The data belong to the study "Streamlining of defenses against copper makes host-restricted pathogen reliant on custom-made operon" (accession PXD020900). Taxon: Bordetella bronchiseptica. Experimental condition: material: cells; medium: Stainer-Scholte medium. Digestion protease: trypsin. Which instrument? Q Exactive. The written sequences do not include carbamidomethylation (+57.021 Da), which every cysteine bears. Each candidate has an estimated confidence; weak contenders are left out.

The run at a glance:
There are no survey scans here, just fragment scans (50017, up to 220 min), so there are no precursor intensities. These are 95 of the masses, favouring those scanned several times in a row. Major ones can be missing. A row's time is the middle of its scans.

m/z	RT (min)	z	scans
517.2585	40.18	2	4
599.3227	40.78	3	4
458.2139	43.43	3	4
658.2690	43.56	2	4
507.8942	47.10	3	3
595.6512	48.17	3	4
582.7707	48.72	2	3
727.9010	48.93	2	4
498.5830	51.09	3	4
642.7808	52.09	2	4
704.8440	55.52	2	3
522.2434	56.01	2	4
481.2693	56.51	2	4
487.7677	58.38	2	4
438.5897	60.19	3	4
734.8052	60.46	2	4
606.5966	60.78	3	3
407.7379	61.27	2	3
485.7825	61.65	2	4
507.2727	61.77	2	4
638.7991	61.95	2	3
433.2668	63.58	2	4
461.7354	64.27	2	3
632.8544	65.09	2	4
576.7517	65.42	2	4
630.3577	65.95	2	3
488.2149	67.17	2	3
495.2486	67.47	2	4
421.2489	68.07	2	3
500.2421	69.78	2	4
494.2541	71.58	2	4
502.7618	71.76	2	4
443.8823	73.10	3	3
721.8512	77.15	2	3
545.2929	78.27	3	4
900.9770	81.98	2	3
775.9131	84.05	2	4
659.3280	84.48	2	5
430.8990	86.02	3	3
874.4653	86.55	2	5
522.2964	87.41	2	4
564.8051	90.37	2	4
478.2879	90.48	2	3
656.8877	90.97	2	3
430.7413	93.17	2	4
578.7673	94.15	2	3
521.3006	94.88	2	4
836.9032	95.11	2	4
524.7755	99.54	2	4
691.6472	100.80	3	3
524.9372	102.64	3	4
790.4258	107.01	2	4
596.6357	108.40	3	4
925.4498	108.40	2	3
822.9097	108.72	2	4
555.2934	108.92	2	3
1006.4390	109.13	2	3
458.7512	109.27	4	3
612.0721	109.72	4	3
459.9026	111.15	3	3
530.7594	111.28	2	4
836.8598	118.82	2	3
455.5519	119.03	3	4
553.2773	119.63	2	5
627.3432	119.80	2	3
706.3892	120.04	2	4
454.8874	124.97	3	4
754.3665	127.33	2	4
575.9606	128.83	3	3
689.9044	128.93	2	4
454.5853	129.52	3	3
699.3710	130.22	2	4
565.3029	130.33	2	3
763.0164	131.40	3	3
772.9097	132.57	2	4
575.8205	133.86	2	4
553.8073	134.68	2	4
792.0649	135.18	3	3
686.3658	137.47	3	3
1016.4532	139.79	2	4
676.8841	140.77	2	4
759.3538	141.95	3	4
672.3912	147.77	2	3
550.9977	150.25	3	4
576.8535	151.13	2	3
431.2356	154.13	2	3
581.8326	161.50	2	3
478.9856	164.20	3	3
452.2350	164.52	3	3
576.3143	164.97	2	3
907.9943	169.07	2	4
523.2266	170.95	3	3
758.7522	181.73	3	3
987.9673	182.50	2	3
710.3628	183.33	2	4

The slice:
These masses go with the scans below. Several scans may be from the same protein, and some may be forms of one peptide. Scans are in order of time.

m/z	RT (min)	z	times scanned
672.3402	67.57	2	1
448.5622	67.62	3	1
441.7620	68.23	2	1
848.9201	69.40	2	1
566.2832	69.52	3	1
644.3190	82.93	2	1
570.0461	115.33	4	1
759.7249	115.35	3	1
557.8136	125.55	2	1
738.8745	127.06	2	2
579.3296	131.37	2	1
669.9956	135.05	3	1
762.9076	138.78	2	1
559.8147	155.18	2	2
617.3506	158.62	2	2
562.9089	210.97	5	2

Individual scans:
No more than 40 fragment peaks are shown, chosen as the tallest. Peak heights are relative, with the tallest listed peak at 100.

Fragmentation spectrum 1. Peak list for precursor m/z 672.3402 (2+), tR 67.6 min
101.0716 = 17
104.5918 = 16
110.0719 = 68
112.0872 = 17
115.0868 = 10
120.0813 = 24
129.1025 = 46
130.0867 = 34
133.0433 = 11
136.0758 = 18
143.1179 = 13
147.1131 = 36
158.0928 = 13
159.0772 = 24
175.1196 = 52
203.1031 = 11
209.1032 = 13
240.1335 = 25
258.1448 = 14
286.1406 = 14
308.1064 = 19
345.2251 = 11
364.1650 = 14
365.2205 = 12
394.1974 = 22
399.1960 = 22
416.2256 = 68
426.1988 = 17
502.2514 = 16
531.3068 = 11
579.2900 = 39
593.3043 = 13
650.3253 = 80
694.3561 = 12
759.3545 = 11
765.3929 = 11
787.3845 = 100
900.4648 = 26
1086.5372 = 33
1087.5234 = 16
Candidates:
- GTVGEIHAYPGSR - 99%
Source protein: Amidase, hydantoinase/carbamoylase family (L490_2451, A0ABR4RHP7)
Peak annotations:
| m/z | ion |
|---|---|
| 787.3845 | y7 |
| 650.3253 | y6 |
| 416.2256 | y4 |
| 110.0719 | imm H |
| 175.1196 | y1 |
| 579.2900 | y5 |
| 1086.5372 | y10 |
| 900.4648 | y8 |
| 240.1335 | b3-H2O |
| 159.0772 | b2 |
| 399.1960 | y4-NH3 |
| 394.1974 | y7(2+) |
| 136.0758 | imm Y |
| 426.1988 | b5-H2O |
| 112.0872 | imm R-NH3 |
| 286.1406 | int VGE |
| 258.1448 | b3 |
| 593.3043 | y11(2+) |
| 158.0928 | y1-NH3 |
| 209.1032 | int HA |
| 694.3561 | b7 |
| 765.3929 | b8 |

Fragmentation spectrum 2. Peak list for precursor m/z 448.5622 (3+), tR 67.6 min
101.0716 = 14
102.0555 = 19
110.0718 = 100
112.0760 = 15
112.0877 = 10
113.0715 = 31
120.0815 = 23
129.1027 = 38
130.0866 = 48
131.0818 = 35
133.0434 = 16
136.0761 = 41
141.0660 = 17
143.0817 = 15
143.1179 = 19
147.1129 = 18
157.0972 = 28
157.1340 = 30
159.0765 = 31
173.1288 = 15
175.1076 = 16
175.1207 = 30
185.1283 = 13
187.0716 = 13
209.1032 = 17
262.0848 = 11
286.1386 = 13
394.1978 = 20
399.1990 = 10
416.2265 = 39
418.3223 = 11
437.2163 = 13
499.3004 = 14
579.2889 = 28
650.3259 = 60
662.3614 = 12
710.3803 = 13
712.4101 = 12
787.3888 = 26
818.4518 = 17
Same neutral mass as scan 1, in a different charge state and at about the same time. Shared peaks include scan 1's b2, y1, y4, y5, y6, y7 and y7(2+).
Candidates:
- GTVGEIHAYPGSR - 99%
Source protein: Amidase, hydantoinase/carbamoylase family (L490_2451, A0ABR4RHP7)
Peak annotations:
| m/z | ion |
|---|---|
| 110.0718 | imm H |
| 650.3259 | y6 |
| 136.0761 | imm Y |
| 416.2265 | y4 |
| 129.1027 | int VG-CO |
| 131.0818 | a2 |
| 159.0765 | b2 |
| 175.1207 | y1 |
| 157.0972 | int VG |
| 579.2889 | y5 |
| 787.3888 | y7 |
| 394.1978 | y7(2+) |
| 102.0555 | imm E |
| 209.1032 | int HA |
| 141.0660 | b2-H2O |
| 187.0716 | int GE |
| 286.1386 | int VGE |
| 437.2163 | int GEIH |
| 112.0877 | imm R-NH3 |
| 399.1990 | y4-NH3 |

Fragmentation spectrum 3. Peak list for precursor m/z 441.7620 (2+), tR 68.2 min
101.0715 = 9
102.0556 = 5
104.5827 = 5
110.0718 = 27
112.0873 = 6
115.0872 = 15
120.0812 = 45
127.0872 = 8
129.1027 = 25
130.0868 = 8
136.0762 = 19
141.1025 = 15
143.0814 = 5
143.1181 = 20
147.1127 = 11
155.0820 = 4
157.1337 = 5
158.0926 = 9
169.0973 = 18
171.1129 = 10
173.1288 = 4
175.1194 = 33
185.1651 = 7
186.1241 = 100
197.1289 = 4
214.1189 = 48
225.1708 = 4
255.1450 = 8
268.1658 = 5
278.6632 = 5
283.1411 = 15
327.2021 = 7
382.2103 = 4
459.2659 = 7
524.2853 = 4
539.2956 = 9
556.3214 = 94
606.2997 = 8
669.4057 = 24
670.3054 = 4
Candidates:
- NVIPGQVR - 99%
Source protein: Amidase, hydantoinase/carbamoylase family (L490_2451, A0ABR4RHP7)
Peak annotations:
| m/z | ion |
|---|---|
| 186.1241 | a2 |
| 556.3214 | y5 |
| 214.1189 | b2 |
| 175.1194 | y1 |
| 669.4057 | y6 |
| 283.1411 | int PGQ |
| 158.0926 | y1-NH3 |
| 101.0715 | imm Q |
| 539.2956 | y5-NH3 |
| 127.0872 | int PG-CO |
| 459.2659 | y4 |
| 327.2021 | b3 |
| 112.0873 | imm R-NH3 |
| 278.6632 | y5(2+) |
| 268.1658 | int IPG |
| 155.0820 | int PG |
| 382.2103 | int PGQV |

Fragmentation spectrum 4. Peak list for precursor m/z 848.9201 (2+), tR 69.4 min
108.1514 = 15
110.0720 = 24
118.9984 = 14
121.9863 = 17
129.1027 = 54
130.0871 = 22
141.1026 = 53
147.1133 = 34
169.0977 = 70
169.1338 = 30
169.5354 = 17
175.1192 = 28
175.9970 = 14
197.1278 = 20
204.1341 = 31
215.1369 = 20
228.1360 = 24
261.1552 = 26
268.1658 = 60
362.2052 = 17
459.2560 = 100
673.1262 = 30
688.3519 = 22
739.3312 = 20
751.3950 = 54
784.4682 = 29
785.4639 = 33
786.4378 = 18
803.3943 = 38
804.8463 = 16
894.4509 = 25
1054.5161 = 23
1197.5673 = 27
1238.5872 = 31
Candidates:
- APVMTGSHIDTQPTGGK - 99%
Source protein: Amidase, hydantoinase/carbamoylase family (L490_2451, A0ABR4RHP7)
Peak annotations:
| m/z | ion |
|---|---|
| 459.2560 | y5 |
| 169.0977 | b2 |
| 268.1658 | b3 |
| 129.1027 | y1-H2O |
| 141.1026 | a2 |
| 803.3943 | y8 |
| 147.1133 | y1 |
| 204.1341 | y2 |
| 1238.5872 | b12 |
| 169.1338 | int PV-CO |
| 1197.5673 | y12 |
| 261.1552 | y3 |
| 894.4509 | b9 |
| 110.0720 | imm H |
| 130.0871 | y1-NH3 |
| 688.3519 | y7 |
| 197.1278 | int PV |
| 362.2052 | y4 |

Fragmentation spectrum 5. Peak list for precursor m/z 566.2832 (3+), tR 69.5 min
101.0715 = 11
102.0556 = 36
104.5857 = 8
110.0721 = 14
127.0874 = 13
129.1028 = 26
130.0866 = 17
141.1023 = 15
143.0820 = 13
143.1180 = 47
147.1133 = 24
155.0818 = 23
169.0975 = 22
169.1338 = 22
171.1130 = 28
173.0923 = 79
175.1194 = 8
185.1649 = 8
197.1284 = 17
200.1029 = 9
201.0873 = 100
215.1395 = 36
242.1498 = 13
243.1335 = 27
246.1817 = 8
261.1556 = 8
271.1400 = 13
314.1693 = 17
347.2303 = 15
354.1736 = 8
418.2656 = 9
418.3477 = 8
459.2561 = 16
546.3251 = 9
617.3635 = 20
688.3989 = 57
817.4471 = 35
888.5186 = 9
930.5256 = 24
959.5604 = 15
Same neutral mass as scan 4, at another charge and at about the same time. Shared peaks include that scan's b2, y1, y3 and y5.
Candidates:
- APVMTGSHIDTQPTGGK - 90%
Source protein: Amidase, hydantoinase/carbamoylase family (L490_2451, A0ABR4RHP7)
Peak annotations:
| m/z | ion |
|---|---|
| 173.0923 | y4-NH3(2+) |
| 129.1028 | y1-H2O |
| 147.1133 | y1 |
| 169.0975 | b2 |
| 130.0866 | y1-NH3 |
| 459.2561 | y5 |
| 141.1023 | a2 |
| 110.0721 | imm H |
| 101.0715 | imm Q |
| 261.1556 | y3 |

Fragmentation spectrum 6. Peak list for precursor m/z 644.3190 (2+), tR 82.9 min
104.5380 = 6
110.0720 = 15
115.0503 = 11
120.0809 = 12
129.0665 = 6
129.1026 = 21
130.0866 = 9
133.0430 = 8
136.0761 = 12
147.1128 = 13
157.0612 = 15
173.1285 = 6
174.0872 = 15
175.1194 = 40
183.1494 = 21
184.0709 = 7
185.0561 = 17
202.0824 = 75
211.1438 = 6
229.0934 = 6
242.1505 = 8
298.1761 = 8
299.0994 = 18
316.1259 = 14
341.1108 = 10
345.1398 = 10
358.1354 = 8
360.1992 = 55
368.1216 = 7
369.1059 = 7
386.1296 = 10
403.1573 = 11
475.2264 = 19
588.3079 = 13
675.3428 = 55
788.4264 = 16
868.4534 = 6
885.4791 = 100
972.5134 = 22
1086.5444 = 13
Candidates:
- SNNSPISIDGQR - 99%
Source protein: Amidase, hydantoinase/carbamoylase family (L490_2451, A0ABR4RHP7)
Peak annotations:
| m/z | ion |
|---|---|
| 885.4791 | y8 |
| 202.0824 | b2 |
| 675.3428 | y6 |
| 360.1992 | y3 |
| 175.1194 | y1 |
| 972.5134 | y9 |
| 183.1494 | int PI-CO |
| 475.2264 | y4 |
| 299.0994 | b3-NH3 |
| 185.0561 | b2-NH3 |
| 788.4264 | y7 |
| 174.0872 | a2 |
| 316.1259 | b3 |
| 1086.5444 | y10 |
| 588.3079 | y5 |
| 403.1573 | b4 |
| 386.1296 | b4-NH3 |
| 298.1761 | int SPI |
| 184.0709 | b2-H2O |
| 211.1438 | int PI |
| 229.0934 | int NN |
| 868.4534 | y8-NH3 |

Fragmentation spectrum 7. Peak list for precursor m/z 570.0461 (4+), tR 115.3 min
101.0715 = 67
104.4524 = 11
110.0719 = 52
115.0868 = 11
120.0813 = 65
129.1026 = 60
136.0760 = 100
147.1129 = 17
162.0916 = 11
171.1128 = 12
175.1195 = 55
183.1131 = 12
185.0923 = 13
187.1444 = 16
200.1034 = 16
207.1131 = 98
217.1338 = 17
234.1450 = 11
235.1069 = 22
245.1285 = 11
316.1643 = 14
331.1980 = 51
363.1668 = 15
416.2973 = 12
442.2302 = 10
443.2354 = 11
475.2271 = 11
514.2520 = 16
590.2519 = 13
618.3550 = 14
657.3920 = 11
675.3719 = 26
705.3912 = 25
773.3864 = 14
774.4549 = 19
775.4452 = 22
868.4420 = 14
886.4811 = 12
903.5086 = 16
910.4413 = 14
Candidates:
- LRDTASEHPFAALYSSDLKR - 90%
Source protein: Histidine phosphatase superfamily (Branch 1) (L490_1223, A0ABR4R7R8)
Peak annotations:
| m/z | ion |
|---|---|
| 136.0760 | imm Y |
| 120.0813 | imm F |
| 175.1195 | y1 |
| 110.0719 | imm H |
| 675.3719 | y12-H2O(2+) |
| 705.3912 | y6 |
| 773.3864 | b7 |
| 910.4413 | b8 |
| 316.1643 | int PFA |
| 868.4420 | y7 |
| 618.3550 | y5 |
| 416.2973 | y3 |

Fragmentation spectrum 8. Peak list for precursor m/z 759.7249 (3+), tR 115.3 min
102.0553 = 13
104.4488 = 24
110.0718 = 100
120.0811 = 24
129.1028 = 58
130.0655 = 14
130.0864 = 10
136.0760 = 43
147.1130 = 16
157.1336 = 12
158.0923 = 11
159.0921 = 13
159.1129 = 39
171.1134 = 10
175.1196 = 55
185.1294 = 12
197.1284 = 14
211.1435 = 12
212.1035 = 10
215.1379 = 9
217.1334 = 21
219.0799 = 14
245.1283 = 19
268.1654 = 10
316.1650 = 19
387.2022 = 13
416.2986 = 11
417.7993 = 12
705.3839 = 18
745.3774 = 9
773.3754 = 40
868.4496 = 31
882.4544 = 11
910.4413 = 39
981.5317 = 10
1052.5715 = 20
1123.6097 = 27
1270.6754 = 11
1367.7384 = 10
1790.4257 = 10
The same neutral mass as scan 7, at another charge and at about the same time. The peaks in common include scan 7's b7, b8, y1, y3, y6 and y7.
Candidates:
- LRDTASEHPFAALYSSDLKR - 99%
Source protein: Histidine phosphatase superfamily (Branch 1) (L490_1223, A0ABR4R7R8)
Peak annotations:
| m/z | ion |
|---|---|
| 110.0718 | imm H |
| 175.1196 | y1 |
| 136.0760 | imm Y |
| 773.3754 | b7 |
| 910.4413 | b8 |
| 868.4496 | y7 |
| 1123.6097 | y10 |
| 120.0811 | imm F |
| 217.1334 | int PF-CO |
| 1052.5715 | y9 |
| 316.1650 | int PFA |
| 245.1283 | int PF |
| 705.3839 | y6 |
| 387.2022 | int PFAA |
| 102.0553 | imm E |
| 157.1336 | int AL-CO |
| 185.1294 | int AL |
| 416.2986 | y3 |
| 158.0923 | y1-NH3 |
| 1270.6754 | y11 |
| 1367.7384 | y12 |
| 981.5317 | y8 |
| 745.3774 | a7 |

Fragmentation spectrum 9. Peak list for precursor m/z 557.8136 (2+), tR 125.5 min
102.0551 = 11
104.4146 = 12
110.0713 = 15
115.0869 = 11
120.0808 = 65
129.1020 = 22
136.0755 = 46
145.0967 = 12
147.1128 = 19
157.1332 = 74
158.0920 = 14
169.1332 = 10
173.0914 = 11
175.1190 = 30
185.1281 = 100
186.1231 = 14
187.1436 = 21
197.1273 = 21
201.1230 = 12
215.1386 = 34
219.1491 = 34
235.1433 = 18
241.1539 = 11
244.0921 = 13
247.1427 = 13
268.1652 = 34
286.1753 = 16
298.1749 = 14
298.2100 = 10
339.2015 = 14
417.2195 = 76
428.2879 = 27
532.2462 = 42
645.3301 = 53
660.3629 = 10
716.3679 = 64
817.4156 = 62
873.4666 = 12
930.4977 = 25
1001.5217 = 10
Candidates:
- LALTALDGQGR - 99%
Source protein: Amidase, hydantoinase/carbamoylase family (L490_2451, A0ABR4RHP7)
Peak annotations:
| m/z | ion |
|---|---|
| 185.1281 | b2 |
| 417.2195 | y4 |
| 157.1332 | a2 |
| 716.3679 | y7 |
| 817.4156 | y8 |
| 645.3301 | y6 |
| 532.2462 | y5 |
| 215.1386 | int LT |
| 268.1652 | int ALT-H2O |
| 175.1190 | y1 |
| 930.4977 | y9 |
| 197.1273 | int LT-H2O |
| 187.1436 | int LT-CO |
| 286.1753 | int ALT |
| 158.0920 | y1-NH3 |
| 145.0967 | int TA-CO |
| 173.0914 | int TA |
| 298.2100 | b3 |

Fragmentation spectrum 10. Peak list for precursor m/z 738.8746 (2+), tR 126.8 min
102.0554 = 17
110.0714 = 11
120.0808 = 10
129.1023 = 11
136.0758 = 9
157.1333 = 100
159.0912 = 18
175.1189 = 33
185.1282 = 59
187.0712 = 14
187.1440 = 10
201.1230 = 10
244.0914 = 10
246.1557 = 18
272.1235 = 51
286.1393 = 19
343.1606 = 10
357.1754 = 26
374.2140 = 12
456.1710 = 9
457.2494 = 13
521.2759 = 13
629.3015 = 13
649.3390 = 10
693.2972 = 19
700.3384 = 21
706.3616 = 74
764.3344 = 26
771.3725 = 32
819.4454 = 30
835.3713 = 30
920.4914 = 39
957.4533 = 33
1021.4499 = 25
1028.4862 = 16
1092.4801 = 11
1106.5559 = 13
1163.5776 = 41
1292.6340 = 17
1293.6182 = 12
Candidates:
- ALEGGETLGQFQAR - 99%
Source protein: Histidine phosphatase superfamily (Branch 1) (L490_1223, A0ABR4R7R8)
Peak annotations:
| m/z | ion |
|---|---|
| 157.1333 | a2 |
| 706.3616 | y6 |
| 185.1282 | b2 |
| 1163.5776 | y11 |
| 920.4914 | y8 |
| 175.1189 | y1 |
| 819.4454 | y7 |
| 357.1754 | int LEGG |
| 246.1557 | y2 |
| 102.0554 | imm E |
| 187.0712 | int EG |
| 1106.5559 | y10 |
| 374.2140 | y3 |
| 244.0914 | int EGG |
| 120.0808 | imm F |
| 649.3390 | y5 |
Further peaks fit a co-eluting peptide: VGDLAWAAGDM[Oxidation]QAR, charge 2, m/z 738.84; its peaks: b3 272.1235, y6 693.2972, y7 764.3344, y8 835.3713, y9 1021.4499, y10 1092.4801

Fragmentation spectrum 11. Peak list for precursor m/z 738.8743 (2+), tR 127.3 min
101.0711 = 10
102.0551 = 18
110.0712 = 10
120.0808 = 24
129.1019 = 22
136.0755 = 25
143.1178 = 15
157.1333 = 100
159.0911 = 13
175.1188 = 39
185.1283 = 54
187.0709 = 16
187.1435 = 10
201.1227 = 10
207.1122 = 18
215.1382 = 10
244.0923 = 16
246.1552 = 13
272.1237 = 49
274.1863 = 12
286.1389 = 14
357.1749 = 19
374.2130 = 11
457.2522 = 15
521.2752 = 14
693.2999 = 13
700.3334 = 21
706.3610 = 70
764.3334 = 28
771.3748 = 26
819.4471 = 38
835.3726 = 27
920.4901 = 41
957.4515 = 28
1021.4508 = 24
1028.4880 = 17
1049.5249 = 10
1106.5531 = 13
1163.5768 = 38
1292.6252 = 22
The same precursor as scan 10. Shared peaks include scan 10's y1, y2, y3, y6, y7, y8, y10 and y11.
Candidates:
- ALEGGETLGQFQAR - 99%
Source protein: Histidine phosphatase superfamily (Branch 1) (L490_1223, A0ABR4R7R8)
Peak annotations:
| m/z | ion |
|---|---|
| 157.1333 | a2 |
| 706.3610 | y6 |
| 185.1283 | b2 |
| 920.4901 | y8 |
| 175.1188 | y1 |
| 1163.5768 | y11 |
| 819.4471 | y7 |
| 771.3748 | b8 |
| 120.0808 | imm F |
| 1292.6252 | y12 |
| 357.1749 | int LEGG |
| 102.0551 | imm E |
| 187.0709 | int EG |
| 244.0923 | int EGG |
| 521.2752 | y4 |
| 246.1552 | y2 |
| 1106.5531 | y10 |
| 374.2130 | y3 |
| 101.0711 | imm Q |
| 215.1382 | int TL |
| 187.1435 | int TL-CO |
| 1049.5249 | y9 |
Further peaks fit a co-eluting peptide: VGDLAWAAGDM[Oxidation]QAR, charge 2, m/z 738.84; its peaks: b3 272.1237, y6 693.2999, y7 764.3334, y8 835.3726, y9 1021.4508

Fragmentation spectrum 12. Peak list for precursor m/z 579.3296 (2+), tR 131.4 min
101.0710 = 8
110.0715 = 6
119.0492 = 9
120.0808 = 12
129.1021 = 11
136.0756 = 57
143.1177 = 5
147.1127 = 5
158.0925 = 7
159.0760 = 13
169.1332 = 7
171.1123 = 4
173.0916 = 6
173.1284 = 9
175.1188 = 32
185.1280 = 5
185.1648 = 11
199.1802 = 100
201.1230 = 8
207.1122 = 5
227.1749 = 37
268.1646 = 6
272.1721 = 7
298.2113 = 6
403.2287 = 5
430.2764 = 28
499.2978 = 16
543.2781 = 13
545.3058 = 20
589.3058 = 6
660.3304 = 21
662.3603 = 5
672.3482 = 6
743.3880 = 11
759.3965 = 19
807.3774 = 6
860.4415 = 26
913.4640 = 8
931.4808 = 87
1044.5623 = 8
Candidates:
- IIATVDDLAAR - 99%
Source protein: Histidine phosphatase superfamily (Branch 1) (L490_1223, A0ABR4R7R8)
Peak annotations:
| m/z | ion |
|---|---|
| 199.1802 | a2 |
| 931.4808 | y9 |
| 227.1749 | b2 |
| 175.1188 | y1 |
| 430.2764 | y4 |
| 860.4415 | y8 |
| 660.3304 | y6 |
| 545.3058 | y5 |
| 759.3965 | y7 |
| 173.1284 | int TV-CO |
| 201.1230 | int TV |
| 913.4640 | y9-H2O |
| 1044.5623 | y10 |
| 158.0925 | y1-NH3 |
| 298.2113 | b3 |
| 173.0916 | int AT |
| 185.1280 | int IA |

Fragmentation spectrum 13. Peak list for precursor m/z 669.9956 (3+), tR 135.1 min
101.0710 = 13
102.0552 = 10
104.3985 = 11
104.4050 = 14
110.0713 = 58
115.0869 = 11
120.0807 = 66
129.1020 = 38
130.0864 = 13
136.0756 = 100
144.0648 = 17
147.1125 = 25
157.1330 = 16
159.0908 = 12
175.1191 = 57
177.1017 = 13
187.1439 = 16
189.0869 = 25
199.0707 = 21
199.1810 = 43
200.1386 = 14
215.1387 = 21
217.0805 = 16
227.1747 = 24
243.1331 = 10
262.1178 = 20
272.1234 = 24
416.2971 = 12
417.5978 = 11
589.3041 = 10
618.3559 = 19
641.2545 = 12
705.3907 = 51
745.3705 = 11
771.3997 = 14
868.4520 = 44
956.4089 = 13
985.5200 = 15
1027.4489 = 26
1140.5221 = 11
Relative to scan 8, this peptide measures about 269.19 Da lighter. Recurring here: scan 8's y1, y3, y6 and y7. Shifted by that mass: that scan's b8 to 641.2545 (b6 here).
Candidates:
- DTASEHPFAALYSSDLKR - 99%
Source protein: Histidine phosphatase superfamily (Branch 1) (L490_1223, A0ABR4R7R8)
Peak annotations:
| m/z | ion |
|---|---|
| 136.0756 | imm Y |
| 120.0807 | imm F |
| 110.0713 | imm H |
| 175.1191 | y1 |
| 705.3907 | y6 |
| 868.4520 | y7 |
| 1027.4489 | b10 |
| 189.0869 | a2 |
| 199.0707 | b2-H2O |
| 618.3559 | y5 |
| 217.0805 | b2 |
| 200.1386 | y3-NH3(2+) |
| 956.4089 | b9 |
| 416.2971 | y3 |
| 641.2545 | b6 |
| 1140.5221 | b11 |
| 102.0552 | imm E |

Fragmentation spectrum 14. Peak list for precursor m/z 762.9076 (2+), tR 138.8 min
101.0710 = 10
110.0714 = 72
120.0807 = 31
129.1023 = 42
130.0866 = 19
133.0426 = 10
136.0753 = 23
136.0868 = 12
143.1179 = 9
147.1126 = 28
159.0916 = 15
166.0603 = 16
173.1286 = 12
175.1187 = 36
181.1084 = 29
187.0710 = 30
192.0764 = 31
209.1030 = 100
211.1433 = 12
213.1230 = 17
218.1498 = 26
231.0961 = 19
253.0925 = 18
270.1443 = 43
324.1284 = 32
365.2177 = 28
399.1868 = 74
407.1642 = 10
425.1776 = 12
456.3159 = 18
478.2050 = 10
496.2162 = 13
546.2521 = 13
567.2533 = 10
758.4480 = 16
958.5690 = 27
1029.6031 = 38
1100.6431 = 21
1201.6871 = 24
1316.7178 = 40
Candidates:
- AHDTAASLSAALQLR - 99%
Source protein: Histidine phosphatase superfamily (Branch 1) (L490_1223, A0ABR4R7R8)
Peak annotations:
| m/z | ion |
|---|---|
| 209.1030 | b2 |
| 110.0714 | imm H |
| 1316.7178 | y13 |
| 1029.6031 | y10 |
| 175.1187 | y1 |
| 324.1284 | b3 |
| 181.1084 | a2 |
| 958.5690 | y9 |
| 1201.6871 | y12 |
| 1100.6431 | y11 |
| 253.0925 | int HD |
| 758.4480 | y7 |
| 496.2162 | b5 |
| 425.1776 | b4 |
| 567.2533 | b6 |
| 478.2050 | b5-H2O |
| 407.1642 | b4-H2O |
| 101.0710 | imm Q |

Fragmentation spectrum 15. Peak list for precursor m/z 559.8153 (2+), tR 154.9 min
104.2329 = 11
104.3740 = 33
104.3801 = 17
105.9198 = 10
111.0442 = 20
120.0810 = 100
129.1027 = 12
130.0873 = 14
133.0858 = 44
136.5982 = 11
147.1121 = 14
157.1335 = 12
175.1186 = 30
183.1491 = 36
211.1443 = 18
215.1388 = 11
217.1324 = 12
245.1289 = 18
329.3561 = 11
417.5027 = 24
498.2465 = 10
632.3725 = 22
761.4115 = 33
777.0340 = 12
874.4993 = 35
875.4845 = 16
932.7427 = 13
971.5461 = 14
Candidates:
- FPLETALTAR - 99%
Source protein: Amidase, hydantoinase/carbamoylase family (L490_2451, A0ABR4RHP7)
Peak annotations:
| m/z | ion |
|---|---|
| 120.0810 | imm F |
| 183.1491 | int PL-CO |
| 874.4993 | y8 |
| 761.4115 | y7 |
| 175.1186 | y1 |
| 632.3725 | y6 |
| 245.1289 | b2 |
| 211.1443 | int PL |
| 971.5461 | y9 |
| 217.1324 | a2 |
| 215.1388 | int LT |

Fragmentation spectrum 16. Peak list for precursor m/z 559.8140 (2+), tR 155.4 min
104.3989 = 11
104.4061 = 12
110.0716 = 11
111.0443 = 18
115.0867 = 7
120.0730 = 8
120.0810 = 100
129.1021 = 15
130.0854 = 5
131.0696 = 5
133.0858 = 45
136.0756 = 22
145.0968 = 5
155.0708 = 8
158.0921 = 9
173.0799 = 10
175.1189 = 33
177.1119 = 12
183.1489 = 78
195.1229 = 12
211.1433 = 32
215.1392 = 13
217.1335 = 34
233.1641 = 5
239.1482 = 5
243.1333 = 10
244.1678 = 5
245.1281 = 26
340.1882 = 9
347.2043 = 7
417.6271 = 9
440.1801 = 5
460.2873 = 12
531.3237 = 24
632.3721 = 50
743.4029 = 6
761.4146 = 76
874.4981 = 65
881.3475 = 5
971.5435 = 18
The same precursor as scan 15. Shared peaks include that scan's b2, y1, y6, y7, y8 and y9.
Candidates:
- FPLETALTAR - 99%
Source protein: Amidase, hydantoinase/carbamoylase family (L490_2451, A0ABR4RHP7)
Peak annotations:
| m/z | ion |
|---|---|
| 120.0810 | imm F |
| 183.1489 | int PL-CO |
| 761.4146 | y7 |
| 874.4981 | y8 |
| 632.3721 | y6 |
| 217.1335 | a2 |
| 175.1189 | y1 |
| 211.1433 | int PL |
| 245.1281 | b2 |
| 531.3237 | y5 |
| 971.5435 | y9 |
| 215.1392 | int LT |
| 460.2873 | y4 |
| 243.1333 | int LE |
| 340.1882 | int PLE |
| 158.0921 | y1-NH3 |
| 347.2043 | y3 |
| 743.4029 | y7-H2O |

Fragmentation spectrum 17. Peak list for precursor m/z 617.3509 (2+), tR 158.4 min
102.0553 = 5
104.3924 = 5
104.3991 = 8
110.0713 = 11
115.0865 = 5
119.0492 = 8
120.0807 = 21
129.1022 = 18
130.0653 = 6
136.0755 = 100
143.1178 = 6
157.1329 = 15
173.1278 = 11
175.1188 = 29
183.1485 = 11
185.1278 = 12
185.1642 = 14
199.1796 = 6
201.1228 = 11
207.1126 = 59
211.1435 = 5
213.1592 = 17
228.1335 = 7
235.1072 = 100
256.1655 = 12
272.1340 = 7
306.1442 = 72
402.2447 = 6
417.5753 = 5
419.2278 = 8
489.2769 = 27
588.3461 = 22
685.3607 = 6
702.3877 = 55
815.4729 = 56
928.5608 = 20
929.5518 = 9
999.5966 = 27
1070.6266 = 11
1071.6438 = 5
Candidates:
- YAALLNVSINR - 99%
Source protein: Histidine phosphatase superfamily (Branch 1) (L490_1223, A0ABR4R7R8)
Peak annotations:
| m/z | ion |
|---|---|
| 136.0755 | imm Y |
| 235.1072 | b2 |
| 306.1442 | b3 |
| 207.1126 | a2 |
| 815.4729 | y7 |
| 702.3877 | y6 |
| 175.1188 | y1 |
| 489.2769 | y4 |
| 999.5966 | y9 |
| 588.3461 | y5 |
| 928.5608 | y8 |
| 157.1329 | int AL-CO |
| 185.1278 | int AL |
| 256.1655 | int AAL |
| 1070.6266 | y10 |
| 201.1228 | int SI |
| 173.1278 | int SI-CO |
| 419.2278 | b4 |
| 272.1340 | y2-NH3 |
| 228.1335 | int LN |
| 685.3607 | y6-NH3 |
| 402.2447 | y3 |

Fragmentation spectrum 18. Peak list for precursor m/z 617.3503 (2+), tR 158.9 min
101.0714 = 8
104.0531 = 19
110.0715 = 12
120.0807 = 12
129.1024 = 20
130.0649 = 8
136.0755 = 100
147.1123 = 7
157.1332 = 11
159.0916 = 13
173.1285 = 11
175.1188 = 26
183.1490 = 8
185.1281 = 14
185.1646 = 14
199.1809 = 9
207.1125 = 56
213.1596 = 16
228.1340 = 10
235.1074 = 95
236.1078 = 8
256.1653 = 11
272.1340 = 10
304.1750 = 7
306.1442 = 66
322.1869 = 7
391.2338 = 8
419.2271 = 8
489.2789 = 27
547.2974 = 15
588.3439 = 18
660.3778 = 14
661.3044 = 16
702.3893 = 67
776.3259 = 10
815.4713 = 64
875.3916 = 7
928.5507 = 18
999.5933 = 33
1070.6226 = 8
The same precursor as scan 17. Shared peaks include that scan's y1, y4, y5, y6, y7, y8, y9 and y10.
Candidates:
- YAALLNVSINR - 99%
Source protein: Histidine phosphatase superfamily (Branch 1) (L490_1223, A0ABR4R7R8)
Peak annotations:
| m/z | ion |
|---|---|
| 136.0755 | imm Y |
| 235.1074 | b2 |
| 702.3893 | y6 |
| 306.1442 | b3 |
| 815.4713 | y7 |
| 207.1125 | a2 |
| 999.5933 | y9 |
| 489.2789 | y4 |
| 175.1188 | y1 |
| 588.3439 | y5 |
| 928.5507 | y8 |
| 185.1281 | int AL |
| 157.1332 | int AL-CO |
| 256.1653 | int AAL |
| 228.1340 | int LN |
| 272.1340 | y2-NH3 |
| 1070.6226 | y10 |
| 391.2338 | a4 |
| 419.2271 | b4 |
Further peaks fit a co-eluting peptide: HIAPQIMADVDGENWR, charge 3, m/z 617.97; its peaks: b3 322.1869, b5 547.2974, b6 660.3778, y5 661.3044, y6 776.3259

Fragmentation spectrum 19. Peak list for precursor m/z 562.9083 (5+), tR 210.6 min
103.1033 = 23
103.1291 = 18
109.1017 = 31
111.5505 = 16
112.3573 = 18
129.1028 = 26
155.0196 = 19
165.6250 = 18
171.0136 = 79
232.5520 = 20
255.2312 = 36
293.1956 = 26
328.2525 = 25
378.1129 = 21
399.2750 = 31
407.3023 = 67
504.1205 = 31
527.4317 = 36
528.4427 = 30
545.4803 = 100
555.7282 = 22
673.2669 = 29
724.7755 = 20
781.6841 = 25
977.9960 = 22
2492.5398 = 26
Candidates: unknown

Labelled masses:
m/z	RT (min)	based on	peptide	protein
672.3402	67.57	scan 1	GTVGEIHAYPGSR	Amidase, hydantoinase/carbamoylase family (A0ABR4RHP7)
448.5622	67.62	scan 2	GTVGEIHAYPGSR	Amidase, hydantoinase/carbamoylase family (A0ABR4RHP7)
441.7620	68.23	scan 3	NVIPGQVR	Amidase, hydantoinase/carbamoylase family (A0ABR4RHP7)
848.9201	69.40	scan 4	APVMTGSHIDTQPTGGK	Amidase, hydantoinase/carbamoylase family (A0ABR4RHP7)
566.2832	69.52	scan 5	APVMTGSHIDTQPTGGK	Amidase, hydantoinase/carbamoylase family (A0ABR4RHP7)
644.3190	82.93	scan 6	SNNSPISIDGQR	Amidase, hydantoinase/carbamoylase family (A0ABR4RHP7)
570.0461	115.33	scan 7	LRDTASEHPFAALYSSDLKR	Histidine phosphatase superfamily (Branch 1) (A0ABR4R7R8)
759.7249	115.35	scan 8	LRDTASEHPFAALYSSDLKR	Histidine phosphatase superfamily (Branch 1) (A0ABR4R7R8)
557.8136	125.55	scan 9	LALTALDGQGR	Amidase, hydantoinase/carbamoylase family (A0ABR4RHP7)
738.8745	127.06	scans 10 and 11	ALEGGETLGQFQAR	Histidine phosphatase superfamily (Branch 1) (A0ABR4R7R8)
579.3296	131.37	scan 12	IIATVDDLAAR	Histidine phosphatase superfamily (Branch 1) (A0ABR4R7R8)
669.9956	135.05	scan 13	DTASEHPFAALYSSDLKR	Histidine phosphatase superfamily (Branch 1) (A0ABR4R7R8)
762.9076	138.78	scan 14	AHDTAASLSAALQLR	Histidine phosphatase superfamily (Branch 1) (A0ABR4R7R8)
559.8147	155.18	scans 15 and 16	FPLETALTAR	Amidase, hydantoinase/carbamoylase family (A0ABR4RHP7)
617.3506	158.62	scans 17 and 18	YAALLNVSINR	Histidine phosphatase superfamily (Branch 1) (A0ABR4R7R8)
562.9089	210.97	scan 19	unknown	-

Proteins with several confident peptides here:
- Scans 1, 2, 3, 4, 5, 6, 9, 15 and 16: 6 peptides of Amidase, hydantoinase/carbamoylase family (L490_2451, A0ABR4RHP7). These scans cover residues 2-13, 35-45, 79-95, 150-159 and 265-285 of its 415 residues.
- Scans 7, 8, 10, 11, 12, 13, 14, 17 and 18: 6 peptides of Histidine phosphatase superfamily (Branch 1) (L490_1223, A0ABR4R7R8). These scans cover residues 43-77, 119-143 and 175-185 of its 214 residues.